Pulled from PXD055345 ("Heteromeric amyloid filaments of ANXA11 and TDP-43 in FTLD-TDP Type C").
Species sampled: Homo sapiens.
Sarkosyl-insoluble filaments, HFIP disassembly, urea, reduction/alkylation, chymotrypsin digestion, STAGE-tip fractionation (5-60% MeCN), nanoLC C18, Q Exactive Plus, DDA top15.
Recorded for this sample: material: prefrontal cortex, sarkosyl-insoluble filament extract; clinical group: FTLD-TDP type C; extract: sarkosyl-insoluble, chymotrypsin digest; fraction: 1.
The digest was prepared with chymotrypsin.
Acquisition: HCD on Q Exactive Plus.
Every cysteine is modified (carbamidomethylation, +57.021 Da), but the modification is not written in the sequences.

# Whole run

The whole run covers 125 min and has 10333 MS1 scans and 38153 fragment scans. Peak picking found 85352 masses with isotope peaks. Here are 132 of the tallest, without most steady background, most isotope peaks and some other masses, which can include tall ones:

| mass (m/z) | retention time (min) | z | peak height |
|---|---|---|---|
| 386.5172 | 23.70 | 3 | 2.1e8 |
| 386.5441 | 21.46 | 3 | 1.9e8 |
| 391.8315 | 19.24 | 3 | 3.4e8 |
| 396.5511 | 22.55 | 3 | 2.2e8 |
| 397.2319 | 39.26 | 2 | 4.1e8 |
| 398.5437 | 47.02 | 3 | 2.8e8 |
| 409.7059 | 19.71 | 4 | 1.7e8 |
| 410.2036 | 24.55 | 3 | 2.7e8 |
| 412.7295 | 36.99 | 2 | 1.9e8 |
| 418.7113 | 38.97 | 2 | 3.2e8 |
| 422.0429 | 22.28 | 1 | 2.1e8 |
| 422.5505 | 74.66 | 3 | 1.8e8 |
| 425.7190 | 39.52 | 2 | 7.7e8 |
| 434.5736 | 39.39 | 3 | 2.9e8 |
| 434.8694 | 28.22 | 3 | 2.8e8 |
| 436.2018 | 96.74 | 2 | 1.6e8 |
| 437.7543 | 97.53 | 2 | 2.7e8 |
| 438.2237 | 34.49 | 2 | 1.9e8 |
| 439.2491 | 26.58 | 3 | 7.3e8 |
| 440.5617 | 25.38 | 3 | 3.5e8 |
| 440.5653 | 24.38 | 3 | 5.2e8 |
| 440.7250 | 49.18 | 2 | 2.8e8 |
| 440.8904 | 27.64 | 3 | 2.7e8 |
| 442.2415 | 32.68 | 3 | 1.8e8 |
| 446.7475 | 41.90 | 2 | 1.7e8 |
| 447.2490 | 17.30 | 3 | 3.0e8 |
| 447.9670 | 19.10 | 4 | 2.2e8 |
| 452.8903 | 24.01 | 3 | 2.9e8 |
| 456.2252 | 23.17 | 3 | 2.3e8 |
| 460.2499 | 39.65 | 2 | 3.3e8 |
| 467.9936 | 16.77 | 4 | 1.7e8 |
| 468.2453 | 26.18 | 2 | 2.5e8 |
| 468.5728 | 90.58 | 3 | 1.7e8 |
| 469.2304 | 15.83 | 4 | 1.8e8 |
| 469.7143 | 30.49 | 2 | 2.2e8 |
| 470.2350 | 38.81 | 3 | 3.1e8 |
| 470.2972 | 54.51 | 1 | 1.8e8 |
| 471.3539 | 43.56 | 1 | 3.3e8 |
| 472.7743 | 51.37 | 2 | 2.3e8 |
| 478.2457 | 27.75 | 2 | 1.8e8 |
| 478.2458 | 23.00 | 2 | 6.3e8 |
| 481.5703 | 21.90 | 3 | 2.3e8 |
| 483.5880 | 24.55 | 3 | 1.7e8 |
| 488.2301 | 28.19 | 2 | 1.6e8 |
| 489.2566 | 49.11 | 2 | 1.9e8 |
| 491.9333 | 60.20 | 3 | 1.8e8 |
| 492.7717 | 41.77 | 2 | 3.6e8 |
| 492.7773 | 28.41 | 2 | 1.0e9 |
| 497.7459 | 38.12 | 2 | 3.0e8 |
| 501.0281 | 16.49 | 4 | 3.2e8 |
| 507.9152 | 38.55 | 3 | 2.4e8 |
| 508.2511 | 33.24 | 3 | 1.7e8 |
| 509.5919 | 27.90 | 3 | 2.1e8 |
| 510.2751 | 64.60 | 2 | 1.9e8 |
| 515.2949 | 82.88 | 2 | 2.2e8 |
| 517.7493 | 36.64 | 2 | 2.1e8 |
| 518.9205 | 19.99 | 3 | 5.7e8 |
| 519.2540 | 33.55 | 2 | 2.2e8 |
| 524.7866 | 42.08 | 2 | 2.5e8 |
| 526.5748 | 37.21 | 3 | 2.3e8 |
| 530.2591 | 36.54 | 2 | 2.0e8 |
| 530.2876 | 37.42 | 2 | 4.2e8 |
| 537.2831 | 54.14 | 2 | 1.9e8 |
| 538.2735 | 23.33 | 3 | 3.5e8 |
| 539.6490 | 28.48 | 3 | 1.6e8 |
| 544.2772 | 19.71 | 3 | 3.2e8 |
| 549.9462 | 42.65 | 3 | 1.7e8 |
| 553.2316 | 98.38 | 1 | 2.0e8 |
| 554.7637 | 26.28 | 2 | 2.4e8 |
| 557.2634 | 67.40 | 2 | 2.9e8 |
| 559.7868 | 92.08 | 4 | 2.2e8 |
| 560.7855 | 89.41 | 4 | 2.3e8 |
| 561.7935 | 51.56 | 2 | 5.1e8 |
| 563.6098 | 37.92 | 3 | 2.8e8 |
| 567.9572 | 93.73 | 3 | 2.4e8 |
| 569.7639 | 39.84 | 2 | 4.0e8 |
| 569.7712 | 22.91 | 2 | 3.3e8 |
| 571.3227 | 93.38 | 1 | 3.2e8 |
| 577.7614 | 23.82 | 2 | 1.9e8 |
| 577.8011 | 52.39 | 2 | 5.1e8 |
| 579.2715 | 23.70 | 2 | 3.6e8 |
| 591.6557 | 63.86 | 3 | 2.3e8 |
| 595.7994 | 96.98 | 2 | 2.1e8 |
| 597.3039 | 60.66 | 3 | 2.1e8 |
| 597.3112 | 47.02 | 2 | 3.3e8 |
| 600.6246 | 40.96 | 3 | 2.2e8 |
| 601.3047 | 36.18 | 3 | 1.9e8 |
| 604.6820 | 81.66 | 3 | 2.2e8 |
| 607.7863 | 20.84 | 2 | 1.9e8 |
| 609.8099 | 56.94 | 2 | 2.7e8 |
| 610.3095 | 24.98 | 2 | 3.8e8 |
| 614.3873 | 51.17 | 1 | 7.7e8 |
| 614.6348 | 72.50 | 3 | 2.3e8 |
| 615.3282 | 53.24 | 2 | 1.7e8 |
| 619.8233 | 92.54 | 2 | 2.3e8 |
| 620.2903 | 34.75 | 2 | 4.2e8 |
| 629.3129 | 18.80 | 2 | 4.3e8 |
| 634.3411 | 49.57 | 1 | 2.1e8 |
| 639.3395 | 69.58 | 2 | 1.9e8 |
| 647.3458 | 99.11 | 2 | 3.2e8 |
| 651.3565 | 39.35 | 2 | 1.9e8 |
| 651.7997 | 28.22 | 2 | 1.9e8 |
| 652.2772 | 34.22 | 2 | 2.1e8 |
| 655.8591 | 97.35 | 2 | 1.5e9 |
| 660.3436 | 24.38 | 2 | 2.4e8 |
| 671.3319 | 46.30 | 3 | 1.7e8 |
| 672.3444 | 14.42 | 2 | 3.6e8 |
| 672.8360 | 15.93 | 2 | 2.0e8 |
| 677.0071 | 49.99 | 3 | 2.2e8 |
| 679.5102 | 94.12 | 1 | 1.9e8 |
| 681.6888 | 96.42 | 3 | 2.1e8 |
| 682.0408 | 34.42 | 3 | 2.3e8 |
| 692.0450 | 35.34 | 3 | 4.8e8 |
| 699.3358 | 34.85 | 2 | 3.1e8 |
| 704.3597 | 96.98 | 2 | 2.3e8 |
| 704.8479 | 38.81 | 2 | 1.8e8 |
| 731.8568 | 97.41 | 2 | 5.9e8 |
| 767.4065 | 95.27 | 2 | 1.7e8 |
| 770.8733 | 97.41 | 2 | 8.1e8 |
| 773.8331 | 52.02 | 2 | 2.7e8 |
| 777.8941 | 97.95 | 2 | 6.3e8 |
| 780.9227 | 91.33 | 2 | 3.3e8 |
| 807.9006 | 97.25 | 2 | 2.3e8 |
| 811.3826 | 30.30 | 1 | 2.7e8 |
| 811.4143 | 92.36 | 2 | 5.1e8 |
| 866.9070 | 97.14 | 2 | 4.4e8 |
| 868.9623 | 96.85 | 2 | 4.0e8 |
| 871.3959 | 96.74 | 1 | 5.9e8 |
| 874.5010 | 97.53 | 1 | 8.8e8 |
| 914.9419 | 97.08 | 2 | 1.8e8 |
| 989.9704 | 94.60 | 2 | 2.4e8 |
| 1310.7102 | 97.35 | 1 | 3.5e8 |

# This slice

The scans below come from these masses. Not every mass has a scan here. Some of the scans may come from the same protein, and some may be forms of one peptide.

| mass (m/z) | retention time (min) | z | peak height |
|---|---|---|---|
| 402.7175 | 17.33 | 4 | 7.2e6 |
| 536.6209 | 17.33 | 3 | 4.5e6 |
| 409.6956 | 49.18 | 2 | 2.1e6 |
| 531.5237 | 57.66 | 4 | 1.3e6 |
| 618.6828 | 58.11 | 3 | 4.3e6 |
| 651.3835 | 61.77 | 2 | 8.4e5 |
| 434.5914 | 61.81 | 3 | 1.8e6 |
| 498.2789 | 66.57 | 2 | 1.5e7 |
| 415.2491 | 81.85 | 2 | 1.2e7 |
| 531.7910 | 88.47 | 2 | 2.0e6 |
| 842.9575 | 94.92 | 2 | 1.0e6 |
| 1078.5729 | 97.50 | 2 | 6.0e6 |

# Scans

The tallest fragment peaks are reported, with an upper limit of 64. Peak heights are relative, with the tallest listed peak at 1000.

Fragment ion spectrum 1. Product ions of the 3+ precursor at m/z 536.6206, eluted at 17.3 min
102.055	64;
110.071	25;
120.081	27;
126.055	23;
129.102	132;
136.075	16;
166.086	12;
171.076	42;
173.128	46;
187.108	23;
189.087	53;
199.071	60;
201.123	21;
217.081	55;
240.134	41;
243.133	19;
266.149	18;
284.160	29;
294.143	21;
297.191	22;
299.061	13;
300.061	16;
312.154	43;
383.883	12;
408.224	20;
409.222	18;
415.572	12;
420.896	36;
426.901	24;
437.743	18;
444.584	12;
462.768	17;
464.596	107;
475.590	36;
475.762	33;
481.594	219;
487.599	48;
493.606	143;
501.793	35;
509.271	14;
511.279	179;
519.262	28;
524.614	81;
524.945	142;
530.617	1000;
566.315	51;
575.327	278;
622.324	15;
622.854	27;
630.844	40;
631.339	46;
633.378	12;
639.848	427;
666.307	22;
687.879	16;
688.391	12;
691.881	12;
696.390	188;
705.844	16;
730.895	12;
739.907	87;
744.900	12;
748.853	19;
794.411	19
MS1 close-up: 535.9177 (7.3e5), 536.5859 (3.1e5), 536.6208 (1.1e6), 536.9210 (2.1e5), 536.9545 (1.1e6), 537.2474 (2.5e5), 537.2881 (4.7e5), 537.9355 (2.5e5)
Candidate peptides:
1) ESIEKARKEQSRF (confident)
Protein: Plasminogen receptor (KT) (PLGRKT, Q9HBL7)
Peak annotations:
102.055	64 [a1];
110.071	25 [?];
120.081	27 [Imm-F];
126.055	23 [?];
129.102	132 [?];
136.075	16 [?];
166.086	12 [y1];
171.076	42 [?];
173.128	46 [internal SI-CO];
187.108	23 [?];
189.087	53 [a2];
199.071	60 [b2-H2O];
201.123	21 [internal SI];
217.081	55 [b2];
240.134	41 [?];
243.133	19 [internal IE];
266.149	18 [?];
284.160	29 [?];
294.143	21 [?];
297.191	22 [?];
299.061	13 [?];
300.061	16 [?];
312.154	43 [b3-H2O];
383.883	12 [?];
408.224	20 [?];
409.222	18 [y3];
415.572	12 [?];
420.896	36 [?];
426.901	24 [y10^3];
437.743	18 [?];
444.584	12 [?];
462.768	17 [b8-H2O^2];
464.596	107 [y11^3];
475.590	36 [?];
475.762	33 [y7^2];
481.594	219 [?];
487.599	48 [?];
493.606	143 [y12^3];
501.793	35 [?];
509.271	14 [?];
511.279	179 [y8^2];
519.262	28 [y4-H2O];
524.614	81 [?];
524.945	142 [?];
530.617	1000 [prec-H2O^3];
566.315	51 [?];
575.327	278 [y9^2];
622.324	15 [?];
622.854	27 [?];
630.844	40 [y10-H2O^2];
631.339	46 [y10-NH3^2];
633.378	12 [?];
639.848	427 [y10^2];
666.307	22 [?];
687.879	16 [y11-NH3^2];
688.391	12 [?];
691.881	12 [?];
696.390	188 [y11^2];
705.844	16 [?];
730.895	12 [y12-H2O^2];
739.907	87 [y12^2];
744.900	12 [?];
748.853	19 [?];
794.411	19 [y6]

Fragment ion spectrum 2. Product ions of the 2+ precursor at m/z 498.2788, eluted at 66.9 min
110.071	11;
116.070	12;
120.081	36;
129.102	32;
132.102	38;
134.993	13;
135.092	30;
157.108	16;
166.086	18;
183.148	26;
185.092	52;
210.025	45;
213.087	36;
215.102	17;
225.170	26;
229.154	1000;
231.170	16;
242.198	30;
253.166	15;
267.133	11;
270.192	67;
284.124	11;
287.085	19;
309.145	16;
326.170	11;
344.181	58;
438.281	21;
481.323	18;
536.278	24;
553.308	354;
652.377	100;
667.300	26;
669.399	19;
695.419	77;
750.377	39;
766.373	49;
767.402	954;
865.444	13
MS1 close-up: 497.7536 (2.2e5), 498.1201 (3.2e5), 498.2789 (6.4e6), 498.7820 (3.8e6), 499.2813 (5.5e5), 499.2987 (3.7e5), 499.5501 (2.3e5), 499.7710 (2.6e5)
Candidate peptides:
1) RIPADVDPL (confident)
Protein: Alpha-crystallin B chain (CRYAB, P02511)
Peak annotations:
110.071	11 [?];
116.070	12 [?];
120.081	36 [?];
129.102	32 [?];
132.102	38 [y1];
134.993	13 [?];
135.092	30 [?];
157.108	16 [?];
166.086	18 [?];
183.148	26 [?];
185.092	52 [internal DP-CO];
210.025	45 [?];
213.087	36 [internal DP];
215.102	17 [internal DV];
225.170	26 [?];
229.154	1000 [y2];
231.170	16 [?];
242.198	30 [a2];
253.166	15 [b2-NH3];
267.133	11 [?];
270.192	67 [b2];
284.124	11 [internal PAD];
287.085	19 [?];
309.145	16 [?];
326.170	11 [y3-H2O];
344.181	58 [y3];
438.281	21 [b4];
481.323	18 [?];
536.278	24 [b5-NH3];
553.308	354 [b5];
652.377	100 [b6];
667.300	26 [?];
669.399	19 [?];
695.419	77 [?];
750.377	39 [b7-NH3];
766.373	49 [?];
767.402	954 [b7];
865.444	13 [?]

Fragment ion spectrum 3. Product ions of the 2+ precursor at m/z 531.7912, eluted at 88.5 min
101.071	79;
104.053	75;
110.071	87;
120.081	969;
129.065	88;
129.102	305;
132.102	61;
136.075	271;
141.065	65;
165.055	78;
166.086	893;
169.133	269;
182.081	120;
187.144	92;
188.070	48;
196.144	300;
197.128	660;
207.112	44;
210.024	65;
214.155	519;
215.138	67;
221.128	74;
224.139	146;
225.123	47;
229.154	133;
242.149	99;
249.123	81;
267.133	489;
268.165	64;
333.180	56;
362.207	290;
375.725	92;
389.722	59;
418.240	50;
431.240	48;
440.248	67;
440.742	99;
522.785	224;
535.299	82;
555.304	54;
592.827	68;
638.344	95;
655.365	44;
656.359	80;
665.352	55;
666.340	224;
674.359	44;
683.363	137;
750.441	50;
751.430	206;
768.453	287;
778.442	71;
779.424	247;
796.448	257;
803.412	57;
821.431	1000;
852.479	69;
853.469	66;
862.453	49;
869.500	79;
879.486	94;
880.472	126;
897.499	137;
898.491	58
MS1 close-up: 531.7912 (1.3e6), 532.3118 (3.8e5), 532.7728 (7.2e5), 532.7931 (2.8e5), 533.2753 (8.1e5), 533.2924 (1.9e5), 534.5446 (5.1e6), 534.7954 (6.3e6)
Candidate peptides:
1) QLPRGMITF (confident)
Protein: Plasminogen receptor (KT) (PLGRKT, Q9HBL7)
Peak annotations:
101.071	79 [a1];
104.053	75 [Imm-M];
110.071	87 [?];
120.081	969 [Imm-F];
129.065	88 [?];
129.102	305 [?];
132.102	61 [?];
136.075	271 [?];
141.065	65 [?];
165.055	78 [?];
166.086	893 [y1];
169.133	269 [?];
182.081	120 [?];
187.144	92 [internal IT-CO];
188.070	48 [?];
196.144	300 [?];
197.128	660 [internal IT-H2O];
207.112	44 [?];
210.024	65 [?];
214.155	519 [a2];
215.138	67 [internal IT];
221.128	74 [?];
224.139	146 [b2-H2O];
225.123	47 [b2-NH3];
229.154	133 [?];
242.149	99 [b2];
249.123	81 [y2-H2O];
267.133	489 [y2];
268.165	64 [?];
333.180	56 [b6-H2O^2];
362.207	290 [y3-H2O];
375.725	92 [?];
389.722	59 [b7-H2O^2];
418.240	50 [?];
431.240	48 [?];
440.248	67 [b8-H2O^2];
440.742	99 [b8-NH3^2];
522.785	224 [prec-H2O^2];
535.299	82 [b5-NH3];
555.304	54 [internal PRGMI];
592.827	68 [?];
638.344	95 [?];
655.365	44 [a6];
656.359	80 [?];
665.352	55 [b6-H2O];
666.340	224 [b6-NH3];
674.359	44 [?];
683.363	137 [b6];
750.441	50 [?];
751.430	206 [?];
768.453	287 [a7];
778.442	71 [b7-H2O];
779.424	247 [b7-NH3];
796.448	257 [b7];
803.412	57 [?];
821.431	1000 [y7];
852.479	69 [?];
853.469	66 [?];
862.453	49 [?];
869.500	79 [a8];
879.486	94 [b8-H2O];
880.472	126 [b8-NH3];
897.499	137 [b8];
898.491	58 [?]

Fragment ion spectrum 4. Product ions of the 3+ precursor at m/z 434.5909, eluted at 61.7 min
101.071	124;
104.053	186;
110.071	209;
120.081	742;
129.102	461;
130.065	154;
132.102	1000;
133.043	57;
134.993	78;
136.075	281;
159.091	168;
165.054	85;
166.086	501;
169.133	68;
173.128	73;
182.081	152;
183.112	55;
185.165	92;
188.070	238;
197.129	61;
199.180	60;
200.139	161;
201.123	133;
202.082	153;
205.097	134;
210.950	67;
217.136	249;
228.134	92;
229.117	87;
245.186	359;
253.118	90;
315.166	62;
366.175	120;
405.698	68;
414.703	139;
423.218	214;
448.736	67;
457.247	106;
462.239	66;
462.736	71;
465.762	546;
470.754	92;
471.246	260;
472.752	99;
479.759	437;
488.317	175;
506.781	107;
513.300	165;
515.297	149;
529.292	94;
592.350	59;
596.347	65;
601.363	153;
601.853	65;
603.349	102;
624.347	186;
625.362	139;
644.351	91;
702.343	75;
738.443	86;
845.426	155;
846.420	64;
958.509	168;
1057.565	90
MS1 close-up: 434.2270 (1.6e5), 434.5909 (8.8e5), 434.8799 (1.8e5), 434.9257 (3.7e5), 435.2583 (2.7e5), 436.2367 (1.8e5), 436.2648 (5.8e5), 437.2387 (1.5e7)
Candidate peptides:
1) KKCVQSNIVLL (probable)
Protein: Glutaminase kidney isoform, mitochondrial (GLS, O94925)
Peak annotations:
101.071	124 [Imm-Q];
104.053	186 [?];
110.071	209 [?];
120.081	742 [?];
129.102	461 [b2^2];
130.065	154 [?];
132.102	1000 [y1];
133.043	57 [Imm-C(cam)];
134.993	78 [?];
136.075	281 [?];
159.091	168 [?];
165.054	85 [?];
166.086	501 [?];
169.133	68 [?];
173.128	73 [?];
182.081	152 [?];
183.112	55 [?];
185.165	92 [?];
188.070	238 [?];
197.129	61 [?];
199.180	60 [?];
200.139	161 [?];
201.123	133 [?];
202.082	153 [?];
205.097	134 [?];
210.950	67 [?];
217.136	249 [?];
228.134	92 [?];
229.117	87 [?];
245.186	359 [y2];
253.118	90 [?];
315.166	62 [internal VQS];
366.175	120 [?];
405.698	68 [?];
414.703	139 [b7-NH3^2];
423.218	214 [b7^2];
448.736	67 [?];
457.247	106 [?];
462.239	66 [?];
462.736	71 [?];
465.762	546 [?];
470.754	92 [b8-H2O^2];
471.246	260 [b8-NH3^2];
472.752	99 [?];
479.759	437 [b8^2];
488.317	175 [?];
506.781	107 [?];
513.300	165 [?];
515.297	149 [?];
529.292	94 [b9^2];
592.350	59 [?];
596.347	65 [?];
601.363	153 [?];
601.853	65 [?];
603.349	102 [?];
624.347	186 [?];
625.362	139 [?];
644.351	91 [b5];
702.343	75 [?];
738.443	86 [?];
845.426	155 [b7];
846.420	64 [?];
958.509	168 [b8];
1057.565	90 [?]

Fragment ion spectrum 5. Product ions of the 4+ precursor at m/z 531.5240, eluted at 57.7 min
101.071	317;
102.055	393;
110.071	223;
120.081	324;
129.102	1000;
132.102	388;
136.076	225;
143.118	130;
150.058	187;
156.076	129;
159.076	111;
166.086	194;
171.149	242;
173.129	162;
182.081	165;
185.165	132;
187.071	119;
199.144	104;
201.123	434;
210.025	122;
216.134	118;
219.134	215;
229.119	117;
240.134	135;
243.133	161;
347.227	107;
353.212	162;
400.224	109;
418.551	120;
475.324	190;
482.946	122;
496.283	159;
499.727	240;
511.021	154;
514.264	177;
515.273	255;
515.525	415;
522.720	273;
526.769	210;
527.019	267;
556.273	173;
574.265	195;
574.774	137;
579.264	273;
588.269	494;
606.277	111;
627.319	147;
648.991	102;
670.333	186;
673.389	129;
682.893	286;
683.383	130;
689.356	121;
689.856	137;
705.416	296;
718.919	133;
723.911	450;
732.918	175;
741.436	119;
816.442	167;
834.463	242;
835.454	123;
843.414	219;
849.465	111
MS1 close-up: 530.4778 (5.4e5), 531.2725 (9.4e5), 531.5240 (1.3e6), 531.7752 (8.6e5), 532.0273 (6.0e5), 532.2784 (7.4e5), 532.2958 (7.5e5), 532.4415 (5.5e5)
Candidate peptides:
1) ERM[Oxidation]KGEAEDILETEKSKL selected as M+1 (probable)
Protein: Plasminogen receptor (KT) (PLGRKT, Q9HBL7)
Peak annotations:
101.071	317 [?];
102.055	393 [a1];
110.071	223 [?];
120.081	324 [?];
129.102	1000 [?];
132.102	388 [y1];
136.076	225 [?];
143.118	130 [?];
150.058	187 [?];
156.076	129 [?];
159.076	111 [?];
166.086	194 [?];
171.149	242 [?];
173.129	162 [?];
182.081	165 [?];
185.165	132 [?];
187.071	119 [?];
199.144	104 [?];
201.123	434 [?];
210.025	122 [?];
216.134	118 [?];
219.134	215 [?];
229.119	117 [?];
240.134	135 [?];
243.133	161 [?];
347.227	107 [y3];
353.212	162 [y6^2];
400.224	109 [?];
418.551	120 [?];
475.324	190 [y4];
482.946	122 [?];
496.283	159 [?];
499.727	240 [?];
511.021	154 [?];
514.264	177 [?];
515.273	255 [prec-CH4SO^4];
515.525	415 [prec-CH4SO^4 iso1];
522.720	273 [b9-H2O^2];
526.769	210 [prec-H2O^4];
527.019	267 [prec-NH3^4];
556.273	173 [?];
574.265	195 [?];
574.774	137 [?];
579.264	273 [b10-H2O^2];
588.269	494 [b10^2];
606.277	111 [?];
627.319	147 [?];
648.991	102 [?];
670.333	186 [?];
673.389	129 [?];
682.893	286 [?];
683.383	130 [?];
689.356	121 [?];
689.856	137 [?];
705.416	296 [y6];
718.919	133 [?];
723.911	450 [?];
732.918	175 [?];
741.436	119 [?];
816.442	167 [y7-H2O];
834.463	242 [y7];
835.454	123 [?];
843.414	219 [?];
849.465	111 [?]

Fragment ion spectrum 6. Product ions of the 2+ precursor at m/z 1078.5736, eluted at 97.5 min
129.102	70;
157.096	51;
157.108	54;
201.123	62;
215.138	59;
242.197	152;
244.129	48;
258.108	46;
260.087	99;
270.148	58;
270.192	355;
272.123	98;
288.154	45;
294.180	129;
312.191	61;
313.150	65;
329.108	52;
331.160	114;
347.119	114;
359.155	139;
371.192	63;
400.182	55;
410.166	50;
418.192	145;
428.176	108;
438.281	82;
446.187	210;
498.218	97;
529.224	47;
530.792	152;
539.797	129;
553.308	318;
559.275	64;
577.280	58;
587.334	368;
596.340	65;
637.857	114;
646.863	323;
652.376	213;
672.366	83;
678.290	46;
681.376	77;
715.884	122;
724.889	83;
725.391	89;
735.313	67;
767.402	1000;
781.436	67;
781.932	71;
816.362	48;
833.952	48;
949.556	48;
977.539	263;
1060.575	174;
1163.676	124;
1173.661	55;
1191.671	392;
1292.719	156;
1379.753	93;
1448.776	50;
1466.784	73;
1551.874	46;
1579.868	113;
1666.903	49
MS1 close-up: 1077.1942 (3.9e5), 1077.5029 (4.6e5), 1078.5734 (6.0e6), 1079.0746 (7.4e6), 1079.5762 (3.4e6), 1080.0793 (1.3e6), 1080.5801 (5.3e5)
Relative to scan 2, the neutral mass is about 1160.59 Da heavier. Recurring here: that scan's b2, b4, b5, b6 and b7.
Candidate peptides:
1) RIPADVDPLTITSSLSSDGVL (confident)
Protein: Alpha-crystallin B chain (CRYAB, P02511)
Peak annotations:
129.102	70 [internal GV-CO];
157.096	51 [internal GV];
157.108	54 [?];
201.123	62 [internal SL];
215.138	59 [internal LT];
242.197	152 [a2];
244.129	48 [?];
258.108	46 [?];
260.087	99 [internal SDG];
270.148	58 [?];
270.192	355 [b2];
272.123	98 [internal DGV];
288.154	45 [internal SSL];
294.180	129 [internal PLT-H2O];
312.191	61 [internal PLT];
313.150	65 [?];
329.108	52 [?];
331.160	114 [?];
347.119	114 [internal SSDG];
359.155	139 [internal SDGV];
371.192	63 [?];
400.182	55 [?];
410.166	50 [?];
418.192	145 [?];
428.176	108 [?];
438.281	82 [b4];
446.187	210 [?];
498.218	97 [internal PADVD];
529.224	47 [?];
530.792	152 [b10-H2O^2];
539.797	129 [b10^2];
553.308	318 [b5];
559.275	64 [y6-H2O];
577.280	58 [y6];
587.334	368 [b11-H2O^2];
596.340	65 [b11^2];
637.857	114 [b12-H2O^2];
646.863	323 [b12^2];
652.376	213 [b6];
672.366	83 [?];
678.290	46 [?];
681.376	77 [b13-H2O^2];
715.884	122 [?];
724.889	83 [b14-H2O^2];
725.391	89 [b14-H2O^2 iso1];
735.313	67 [?];
767.402	1000 [b7];
781.436	67 [b15-H2O^2];
781.932	71 [b15-H2O^2 iso1];
816.362	48 [?];
833.952	48 [b16^2];
949.556	48 [?];
977.539	263 [b9];
1060.575	174 [b10-H2O];
1163.676	124 [a11];
1173.661	55 [b11-H2O];
1191.671	392 [b11];
1292.719	156 [b12];
1379.753	93 [b13];
1448.776	50 [b14-H2O];
1466.784	73 [b14];
1551.874	46 [a15];
1579.868	113 [b15];
1666.903	49 [b16]

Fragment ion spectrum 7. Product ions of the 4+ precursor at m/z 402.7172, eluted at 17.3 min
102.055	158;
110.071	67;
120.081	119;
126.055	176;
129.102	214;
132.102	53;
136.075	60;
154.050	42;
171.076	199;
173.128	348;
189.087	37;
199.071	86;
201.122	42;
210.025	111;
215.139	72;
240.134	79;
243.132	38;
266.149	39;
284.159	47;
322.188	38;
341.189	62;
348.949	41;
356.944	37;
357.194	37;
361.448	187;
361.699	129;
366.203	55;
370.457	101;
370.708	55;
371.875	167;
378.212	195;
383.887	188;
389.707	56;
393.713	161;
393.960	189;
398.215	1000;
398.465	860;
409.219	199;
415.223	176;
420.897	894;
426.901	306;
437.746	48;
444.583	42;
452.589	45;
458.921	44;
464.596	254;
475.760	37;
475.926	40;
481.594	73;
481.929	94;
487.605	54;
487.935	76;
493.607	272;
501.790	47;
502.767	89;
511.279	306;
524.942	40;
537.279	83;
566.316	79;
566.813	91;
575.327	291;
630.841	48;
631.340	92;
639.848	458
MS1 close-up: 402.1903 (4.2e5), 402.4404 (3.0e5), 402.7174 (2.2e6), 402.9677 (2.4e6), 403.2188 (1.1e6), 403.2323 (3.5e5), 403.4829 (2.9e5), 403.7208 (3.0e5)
The same neutral mass as scan 1, at another charge and at about the same time. The peaks in common include that scan's y3, y7^2, y8^2, y9^2, y10^2, y10^3, y11^3 and y12^3.
Candidate peptides:
1) ESIEKARKEQSRF (confident)
Protein: Plasminogen receptor (KT) (PLGRKT, Q9HBL7)
Peak annotations:
102.055	158 [a1];
110.071	67 [?];
120.081	119 [Imm-F];
126.055	176 [?];
129.102	214 [?];
132.102	53 [?];
136.075	60 [?];
154.050	42 [?];
171.076	199 [?];
173.128	348 [internal SI-CO];
189.087	37 [a2];
199.071	86 [b2-H2O];
201.122	42 [internal SI];
210.025	111 [?];
215.139	72 [internal IE-CO];
240.134	79 [?];
243.132	38 [internal IE];
266.149	39 [?];
284.159	47 [?];
322.188	38 [y2];
341.189	62 [y8^3];
348.949	41 [?];
356.944	37 [?];
357.194	37 [?];
361.448	187 [?];
361.699	129 [?];
366.203	55 [?];
370.457	101 [y12^4];
370.708	55 [y12^4 iso1];
371.875	167 [?];
378.212	195 [?];
383.887	188 [y9^3];
389.707	56 [?];
393.713	161 [?];
393.960	189 [?];
398.215	1000 [prec-H2O^4];
398.465	860 [prec-H2O^4 iso1];
409.219	199 [y3];
415.223	176 [?];
420.897	894 [?];
426.901	306 [y10^3];
437.746	48 [?];
444.583	42 [?];
452.589	45 [?];
458.921	44 [?];
464.596	254 [y11^3];
475.760	37 [y7^2];
475.926	40 [?];
481.594	73 [b12^3];
481.929	94 [b12^3 iso1];
487.605	54 [?];
487.935	76 [?];
493.607	272 [y12^3];
501.790	47 [?];
502.767	89 [y8-NH3^2];
511.279	306 [y8^2];
524.942	40 [?];
537.279	83 [y4];
566.316	79 [?];
566.813	91 [y9-NH3^2];
575.327	291 [y9^2];
630.841	48 [y10-H2O^2];
631.340	92 [y10-NH3^2];
639.848	458 [y10^2]

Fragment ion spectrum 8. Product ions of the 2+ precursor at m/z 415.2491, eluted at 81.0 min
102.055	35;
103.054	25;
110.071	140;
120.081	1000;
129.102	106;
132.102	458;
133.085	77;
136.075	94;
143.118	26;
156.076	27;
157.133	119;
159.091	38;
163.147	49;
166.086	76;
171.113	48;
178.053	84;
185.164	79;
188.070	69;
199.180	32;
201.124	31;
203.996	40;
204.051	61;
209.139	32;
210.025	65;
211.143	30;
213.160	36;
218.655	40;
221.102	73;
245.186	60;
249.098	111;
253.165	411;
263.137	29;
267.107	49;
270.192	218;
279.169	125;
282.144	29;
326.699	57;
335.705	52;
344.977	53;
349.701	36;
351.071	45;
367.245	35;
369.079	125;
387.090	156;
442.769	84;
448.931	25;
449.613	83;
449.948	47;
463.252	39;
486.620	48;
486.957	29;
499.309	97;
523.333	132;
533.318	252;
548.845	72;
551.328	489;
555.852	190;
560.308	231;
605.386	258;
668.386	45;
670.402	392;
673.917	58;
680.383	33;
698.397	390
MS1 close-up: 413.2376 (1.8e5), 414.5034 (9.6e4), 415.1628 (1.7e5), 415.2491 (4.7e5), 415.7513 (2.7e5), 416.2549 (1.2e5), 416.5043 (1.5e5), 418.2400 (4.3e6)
Candidate peptides:
1) LRPPSFL (possible)
Protein: Alpha-crystallin B chain (CRYAB, P02511), if the peptide is right
Peak annotations:
102.055	35 [?];
103.054	25 [?];
110.071	140 [?];
120.081	1000 [Imm-F];
129.102	106 [?];
132.102	458 [y1];
133.085	77 [?];
136.075	94 [?];
143.118	26 [?];
156.076	27 [?];
157.133	119 [?];
159.091	38 [?];
163.147	49 [?];
166.086	76 [?];
171.113	48 [?];
178.053	84 [?];
185.164	79 [?];
188.070	69 [?];
199.180	32 [?];
201.124	31 [?];
203.996	40 [?];
204.051	61 [?];
209.139	32 [?];
210.025	65 [?];
211.143	30 [?];
213.160	36 [?];
218.655	40 [?];
221.102	73 [?];
245.186	60 [?];
249.098	111 [?];
253.165	411 [b2-NH3];
263.137	29 [?];
267.107	49 [?];
270.192	218 [b2];
279.169	125 [y2];
282.144	29 [internal PPS];
326.699	57 [?];
335.705	52 [?];
344.977	53 [?];
349.701	36 [b6^2];
351.071	45 [?];
367.245	35 [b3];
369.079	125 [?];
387.090	156 [?];
442.769	84 [?];
448.931	25 [?];
449.613	83 [?];
449.948	47 [?];
463.252	39 [y4];
486.620	48 [?];
486.957	29 [?];
499.309	97 [?];
523.333	132 [a5];
533.318	252 [b5-H2O];
548.845	72 [?];
551.328	489 [b5];
555.852	190 [?];
560.308	231 [y5];
605.386	258 [?];
668.386	45 [?];
670.402	392 [a6];
673.917	58 [?];
680.383	33 [b6-H2O];
698.397	390 [b6]

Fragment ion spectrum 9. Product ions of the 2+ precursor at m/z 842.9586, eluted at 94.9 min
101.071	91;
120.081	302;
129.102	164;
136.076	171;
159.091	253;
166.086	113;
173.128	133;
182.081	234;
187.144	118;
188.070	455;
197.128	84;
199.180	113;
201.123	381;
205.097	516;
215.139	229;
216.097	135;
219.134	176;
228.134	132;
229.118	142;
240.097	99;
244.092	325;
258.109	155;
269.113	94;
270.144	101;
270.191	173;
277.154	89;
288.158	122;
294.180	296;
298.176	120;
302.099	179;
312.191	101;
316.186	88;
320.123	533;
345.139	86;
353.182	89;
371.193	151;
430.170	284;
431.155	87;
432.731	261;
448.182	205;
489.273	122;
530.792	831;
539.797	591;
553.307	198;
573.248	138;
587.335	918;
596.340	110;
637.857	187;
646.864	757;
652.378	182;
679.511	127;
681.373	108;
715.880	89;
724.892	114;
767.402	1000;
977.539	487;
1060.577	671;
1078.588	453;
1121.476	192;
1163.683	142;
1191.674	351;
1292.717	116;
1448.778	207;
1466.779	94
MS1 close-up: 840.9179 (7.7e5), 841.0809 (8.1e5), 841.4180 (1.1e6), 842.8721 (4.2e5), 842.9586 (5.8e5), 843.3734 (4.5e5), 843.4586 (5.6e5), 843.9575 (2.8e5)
Relative to scan 6, the neutral mass is about 471.23 Da lighter. The peaks in common include scan 6's b7, b9, b10^2, b11, b11^2, b12, b12^2 and b14.
Candidate peptides:
1) RIPADVDPLTITSSLS (confident)
Protein: Alpha-crystallin B chain (CRYAB, P02511)
Peak annotations:
101.071	91 [?];
120.081	302 [?];
129.102	164 [?];
136.076	171 [?];
159.091	253 [?];
166.086	113 [?];
173.128	133 [?];
182.081	234 [?];
187.144	118 [internal LT-CO];
188.070	455 [?];
197.128	84 [internal LT-H2O];
199.180	113 [?];
201.123	381 [y2-H2O];
205.097	516 [?];
215.139	229 [internal LT];
216.097	135 [?];
219.134	176 [y2];
228.134	132 [?];
229.118	142 [?];
240.097	99 [?];
244.092	325 [?];
258.109	155 [?];
269.113	94 [?];
270.144	101 [?];
270.191	173 [b2];
277.154	89 [?];
288.158	122 [y3-H2O];
294.180	296 [internal PLT-H2O];
298.176	120 [internal TIT-H2O];
302.099	179 [?];
312.191	101 [internal PLT];
316.186	88 [internal TIT];
320.123	533 [?];
345.139	86 [?];
353.182	89 [?];
371.193	151 [?];
430.170	284 [?];
431.155	87 [?];
432.731	261 [b8^2];
448.182	205 [?];
489.273	122 [b9^2];
530.792	831 [b10-H2O^2];
539.797	591 [b10^2];
553.307	198 [b5];
573.248	138 [?];
587.335	918 [b11-H2O^2];
596.340	110 [b11^2];
637.857	187 [b12-H2O^2];
646.864	757 [b12^2];
652.378	182 [b6];
679.511	127 [?];
681.373	108 [b13-H2O^2];
715.880	89 [?];
724.892	114 [b14-H2O^2];
767.402	1000 [b7];
977.539	487 [b9];
1060.577	671 [b10-H2O];
1078.588	453 [b10];
1121.476	192 [?];
1163.683	142 [a11];
1191.674	351 [b11];
1292.717	116 [b12];
1448.778	207 [b14-H2O];
1466.779	94 [b14]

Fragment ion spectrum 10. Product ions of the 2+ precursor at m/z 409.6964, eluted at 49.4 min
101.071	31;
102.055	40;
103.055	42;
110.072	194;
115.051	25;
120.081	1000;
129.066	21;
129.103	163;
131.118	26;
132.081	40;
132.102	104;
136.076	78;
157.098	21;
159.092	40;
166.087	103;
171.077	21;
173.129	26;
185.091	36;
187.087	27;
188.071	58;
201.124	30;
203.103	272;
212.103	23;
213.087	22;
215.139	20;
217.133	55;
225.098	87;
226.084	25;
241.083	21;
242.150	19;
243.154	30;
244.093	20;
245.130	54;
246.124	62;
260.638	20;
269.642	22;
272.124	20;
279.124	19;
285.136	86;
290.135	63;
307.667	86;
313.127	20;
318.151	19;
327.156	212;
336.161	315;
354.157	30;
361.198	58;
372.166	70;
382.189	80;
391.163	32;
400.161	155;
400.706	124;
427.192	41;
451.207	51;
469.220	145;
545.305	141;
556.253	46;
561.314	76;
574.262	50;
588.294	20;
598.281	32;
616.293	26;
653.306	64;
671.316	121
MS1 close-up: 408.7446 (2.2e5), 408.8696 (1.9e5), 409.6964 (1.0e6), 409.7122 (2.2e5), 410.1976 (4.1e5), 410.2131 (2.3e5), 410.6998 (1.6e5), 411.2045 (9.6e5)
Candidate peptides:
1) FPFHSPS (confident)
Protein: Alpha-crystallin B chain (CRYAB, P02511)
Peak annotations:
101.071	31 [?];
102.055	40 [?];
103.055	42 [?];
110.072	194 [Imm-H];
115.051	25 [?];
120.081	1000 [Imm-F];
129.066	21 [?];
129.103	163 [?];
131.118	26 [?];
132.081	40 [?];
132.102	104 [?];
136.076	78 [?];
157.098	21 [?];
159.092	40 [?];
166.087	103 [?];
171.077	21 [?];
173.129	26 [?];
185.091	36 [y2-H2O];
187.087	27 [?];
188.071	58 [?];
201.124	30 [?];
203.103	272 [y2];
212.103	23 [?];
213.087	22 [?];
215.139	20 [?];
217.133	55 [a2];
225.098	87 [internal HS];
226.084	25 [?];
241.083	21 [?];
242.150	19 [?];
243.154	30 [?];
244.093	20 [?];
245.130	54 [b2];
246.124	62 [?];
260.638	20 [?];
269.642	22 [?];
272.124	20 [y3-H2O];
279.124	19 [?];
285.136	86 [internal FH];
290.135	63 [y3];
307.667	86 [?];
313.127	20 [?];
318.151	19 [?];
327.156	212 [y6-H2O^2];
336.161	315 [y6^2];
354.157	30 [internal FHS-H2O];
361.198	58 [?];
372.166	70 [internal FHS];
382.189	80 [internal PFH];
391.163	32 [?];
400.161	155 [?];
400.706	124 [?];
427.192	41 [y4];
451.207	51 [?];
469.220	145 [internal PFHS];
545.305	141 [?];
556.253	46 [y5-H2O];
561.314	76 [?];
574.262	50 [y5];
588.294	20 [a5];
598.281	32 [b5-H2O];
616.293	26 [b5];
653.306	64 [y6-H2O];
671.316	121 [y6]

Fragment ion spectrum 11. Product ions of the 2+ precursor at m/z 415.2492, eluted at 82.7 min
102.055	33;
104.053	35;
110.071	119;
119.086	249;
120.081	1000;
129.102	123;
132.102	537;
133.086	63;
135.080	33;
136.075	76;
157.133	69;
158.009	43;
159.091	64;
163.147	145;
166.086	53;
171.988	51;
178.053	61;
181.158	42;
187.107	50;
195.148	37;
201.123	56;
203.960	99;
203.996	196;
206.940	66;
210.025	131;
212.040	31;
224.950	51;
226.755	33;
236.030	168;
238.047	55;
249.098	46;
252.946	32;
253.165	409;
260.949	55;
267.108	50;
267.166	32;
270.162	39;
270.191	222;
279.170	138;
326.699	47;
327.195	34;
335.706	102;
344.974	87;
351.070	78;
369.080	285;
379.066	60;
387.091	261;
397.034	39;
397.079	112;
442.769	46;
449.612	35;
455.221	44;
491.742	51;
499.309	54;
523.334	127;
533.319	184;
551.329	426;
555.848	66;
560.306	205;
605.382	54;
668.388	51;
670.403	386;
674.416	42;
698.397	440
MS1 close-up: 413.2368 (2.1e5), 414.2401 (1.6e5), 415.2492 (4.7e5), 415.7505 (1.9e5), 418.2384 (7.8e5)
Candidate peptides:
1) LRPPSFL (possible)
Protein: Alpha-crystallin B chain (CRYAB, P02511), if the peptide is right
Peak annotations:
102.055	33 [?];
104.053	35 [?];
110.071	119 [?];
119.086	249 [?];
120.081	1000 [Imm-F];
129.102	123 [?];
132.102	537 [y1];
133.086	63 [?];
135.080	33 [?];
136.075	76 [?];
157.133	69 [?];
158.009	43 [?];
159.091	64 [?];
163.147	145 [?];
166.086	53 [?];
171.988	51 [?];
178.053	61 [?];
181.158	42 [?];
187.107	50 [?];
195.148	37 [?];
201.123	56 [?];
203.960	99 [?];
203.996	196 [?];
206.940	66 [?];
210.025	131 [?];
212.040	31 [?];
224.950	51 [?];
226.755	33 [?];
236.030	168 [?];
238.047	55 [?];
249.098	46 [?];
252.946	32 [?];
253.165	409 [b2-NH3];
260.949	55 [?];
267.108	50 [?];
267.166	32 [b5-H2O^2];
270.162	39 [?];
270.191	222 [b2];
279.170	138 [y2];
326.699	47 [?];
327.195	34 [?];
335.706	102 [?];
344.974	87 [?];
351.070	78 [?];
369.080	285 [?];
379.066	60 [?];
387.091	261 [?];
397.034	39 [?];
397.079	112 [?];
442.769	46 [?];
449.612	35 [?];
455.221	44 [?];
491.742	51 [?];
499.309	54 [?];
523.334	127 [a5];
533.319	184 [b5-H2O];
551.329	426 [b5];
555.848	66 [?];
560.306	205 [y5];
605.382	54 [?];
668.388	51 [?];
670.403	386 [a6];
674.416	42 [?];
698.397	440 [b6]

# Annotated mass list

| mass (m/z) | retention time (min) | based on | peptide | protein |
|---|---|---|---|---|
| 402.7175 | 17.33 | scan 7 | ESIEKARKEQSRF | PLGRKT |
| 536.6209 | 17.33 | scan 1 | ESIEKARKEQSRF | PLGRKT |
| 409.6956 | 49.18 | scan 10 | FPFHSPS | CRYAB |
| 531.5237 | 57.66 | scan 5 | ERM[Oxidation]KGEAEDILETEKSKL selected as M+1 | PLGRKT |
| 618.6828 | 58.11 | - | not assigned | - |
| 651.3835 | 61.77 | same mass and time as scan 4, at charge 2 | KKCVQSNIVLL | GLS |
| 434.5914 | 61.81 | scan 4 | KKCVQSNIVLL | GLS |
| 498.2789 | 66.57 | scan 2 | RIPADVDPL | CRYAB |
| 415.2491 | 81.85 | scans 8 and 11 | LRPPSFL (uncertain) | CRYAB, if the peptide is right |
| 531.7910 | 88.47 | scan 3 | QLPRGMITF | PLGRKT |
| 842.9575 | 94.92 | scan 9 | RIPADVDPLTITSSLS | CRYAB |
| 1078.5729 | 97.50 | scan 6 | RIPADVDPLTITSSLSSDGVL | CRYAB |

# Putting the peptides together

- Scans 1, 3, 5 and 7: 3 peptides of Plasminogen receptor (KT) (PLGRKT, Q9HBL7). These scans cover residues 104-143 of its 147 residues.
- Scans 2, 6, 9 and 10: 4 peptides of Alpha-crystallin B chain (CRYAB, P02511). These scans cover residues 15-21 and 123-143 of its 175 residues. Scans 8 and 11 may belong here too.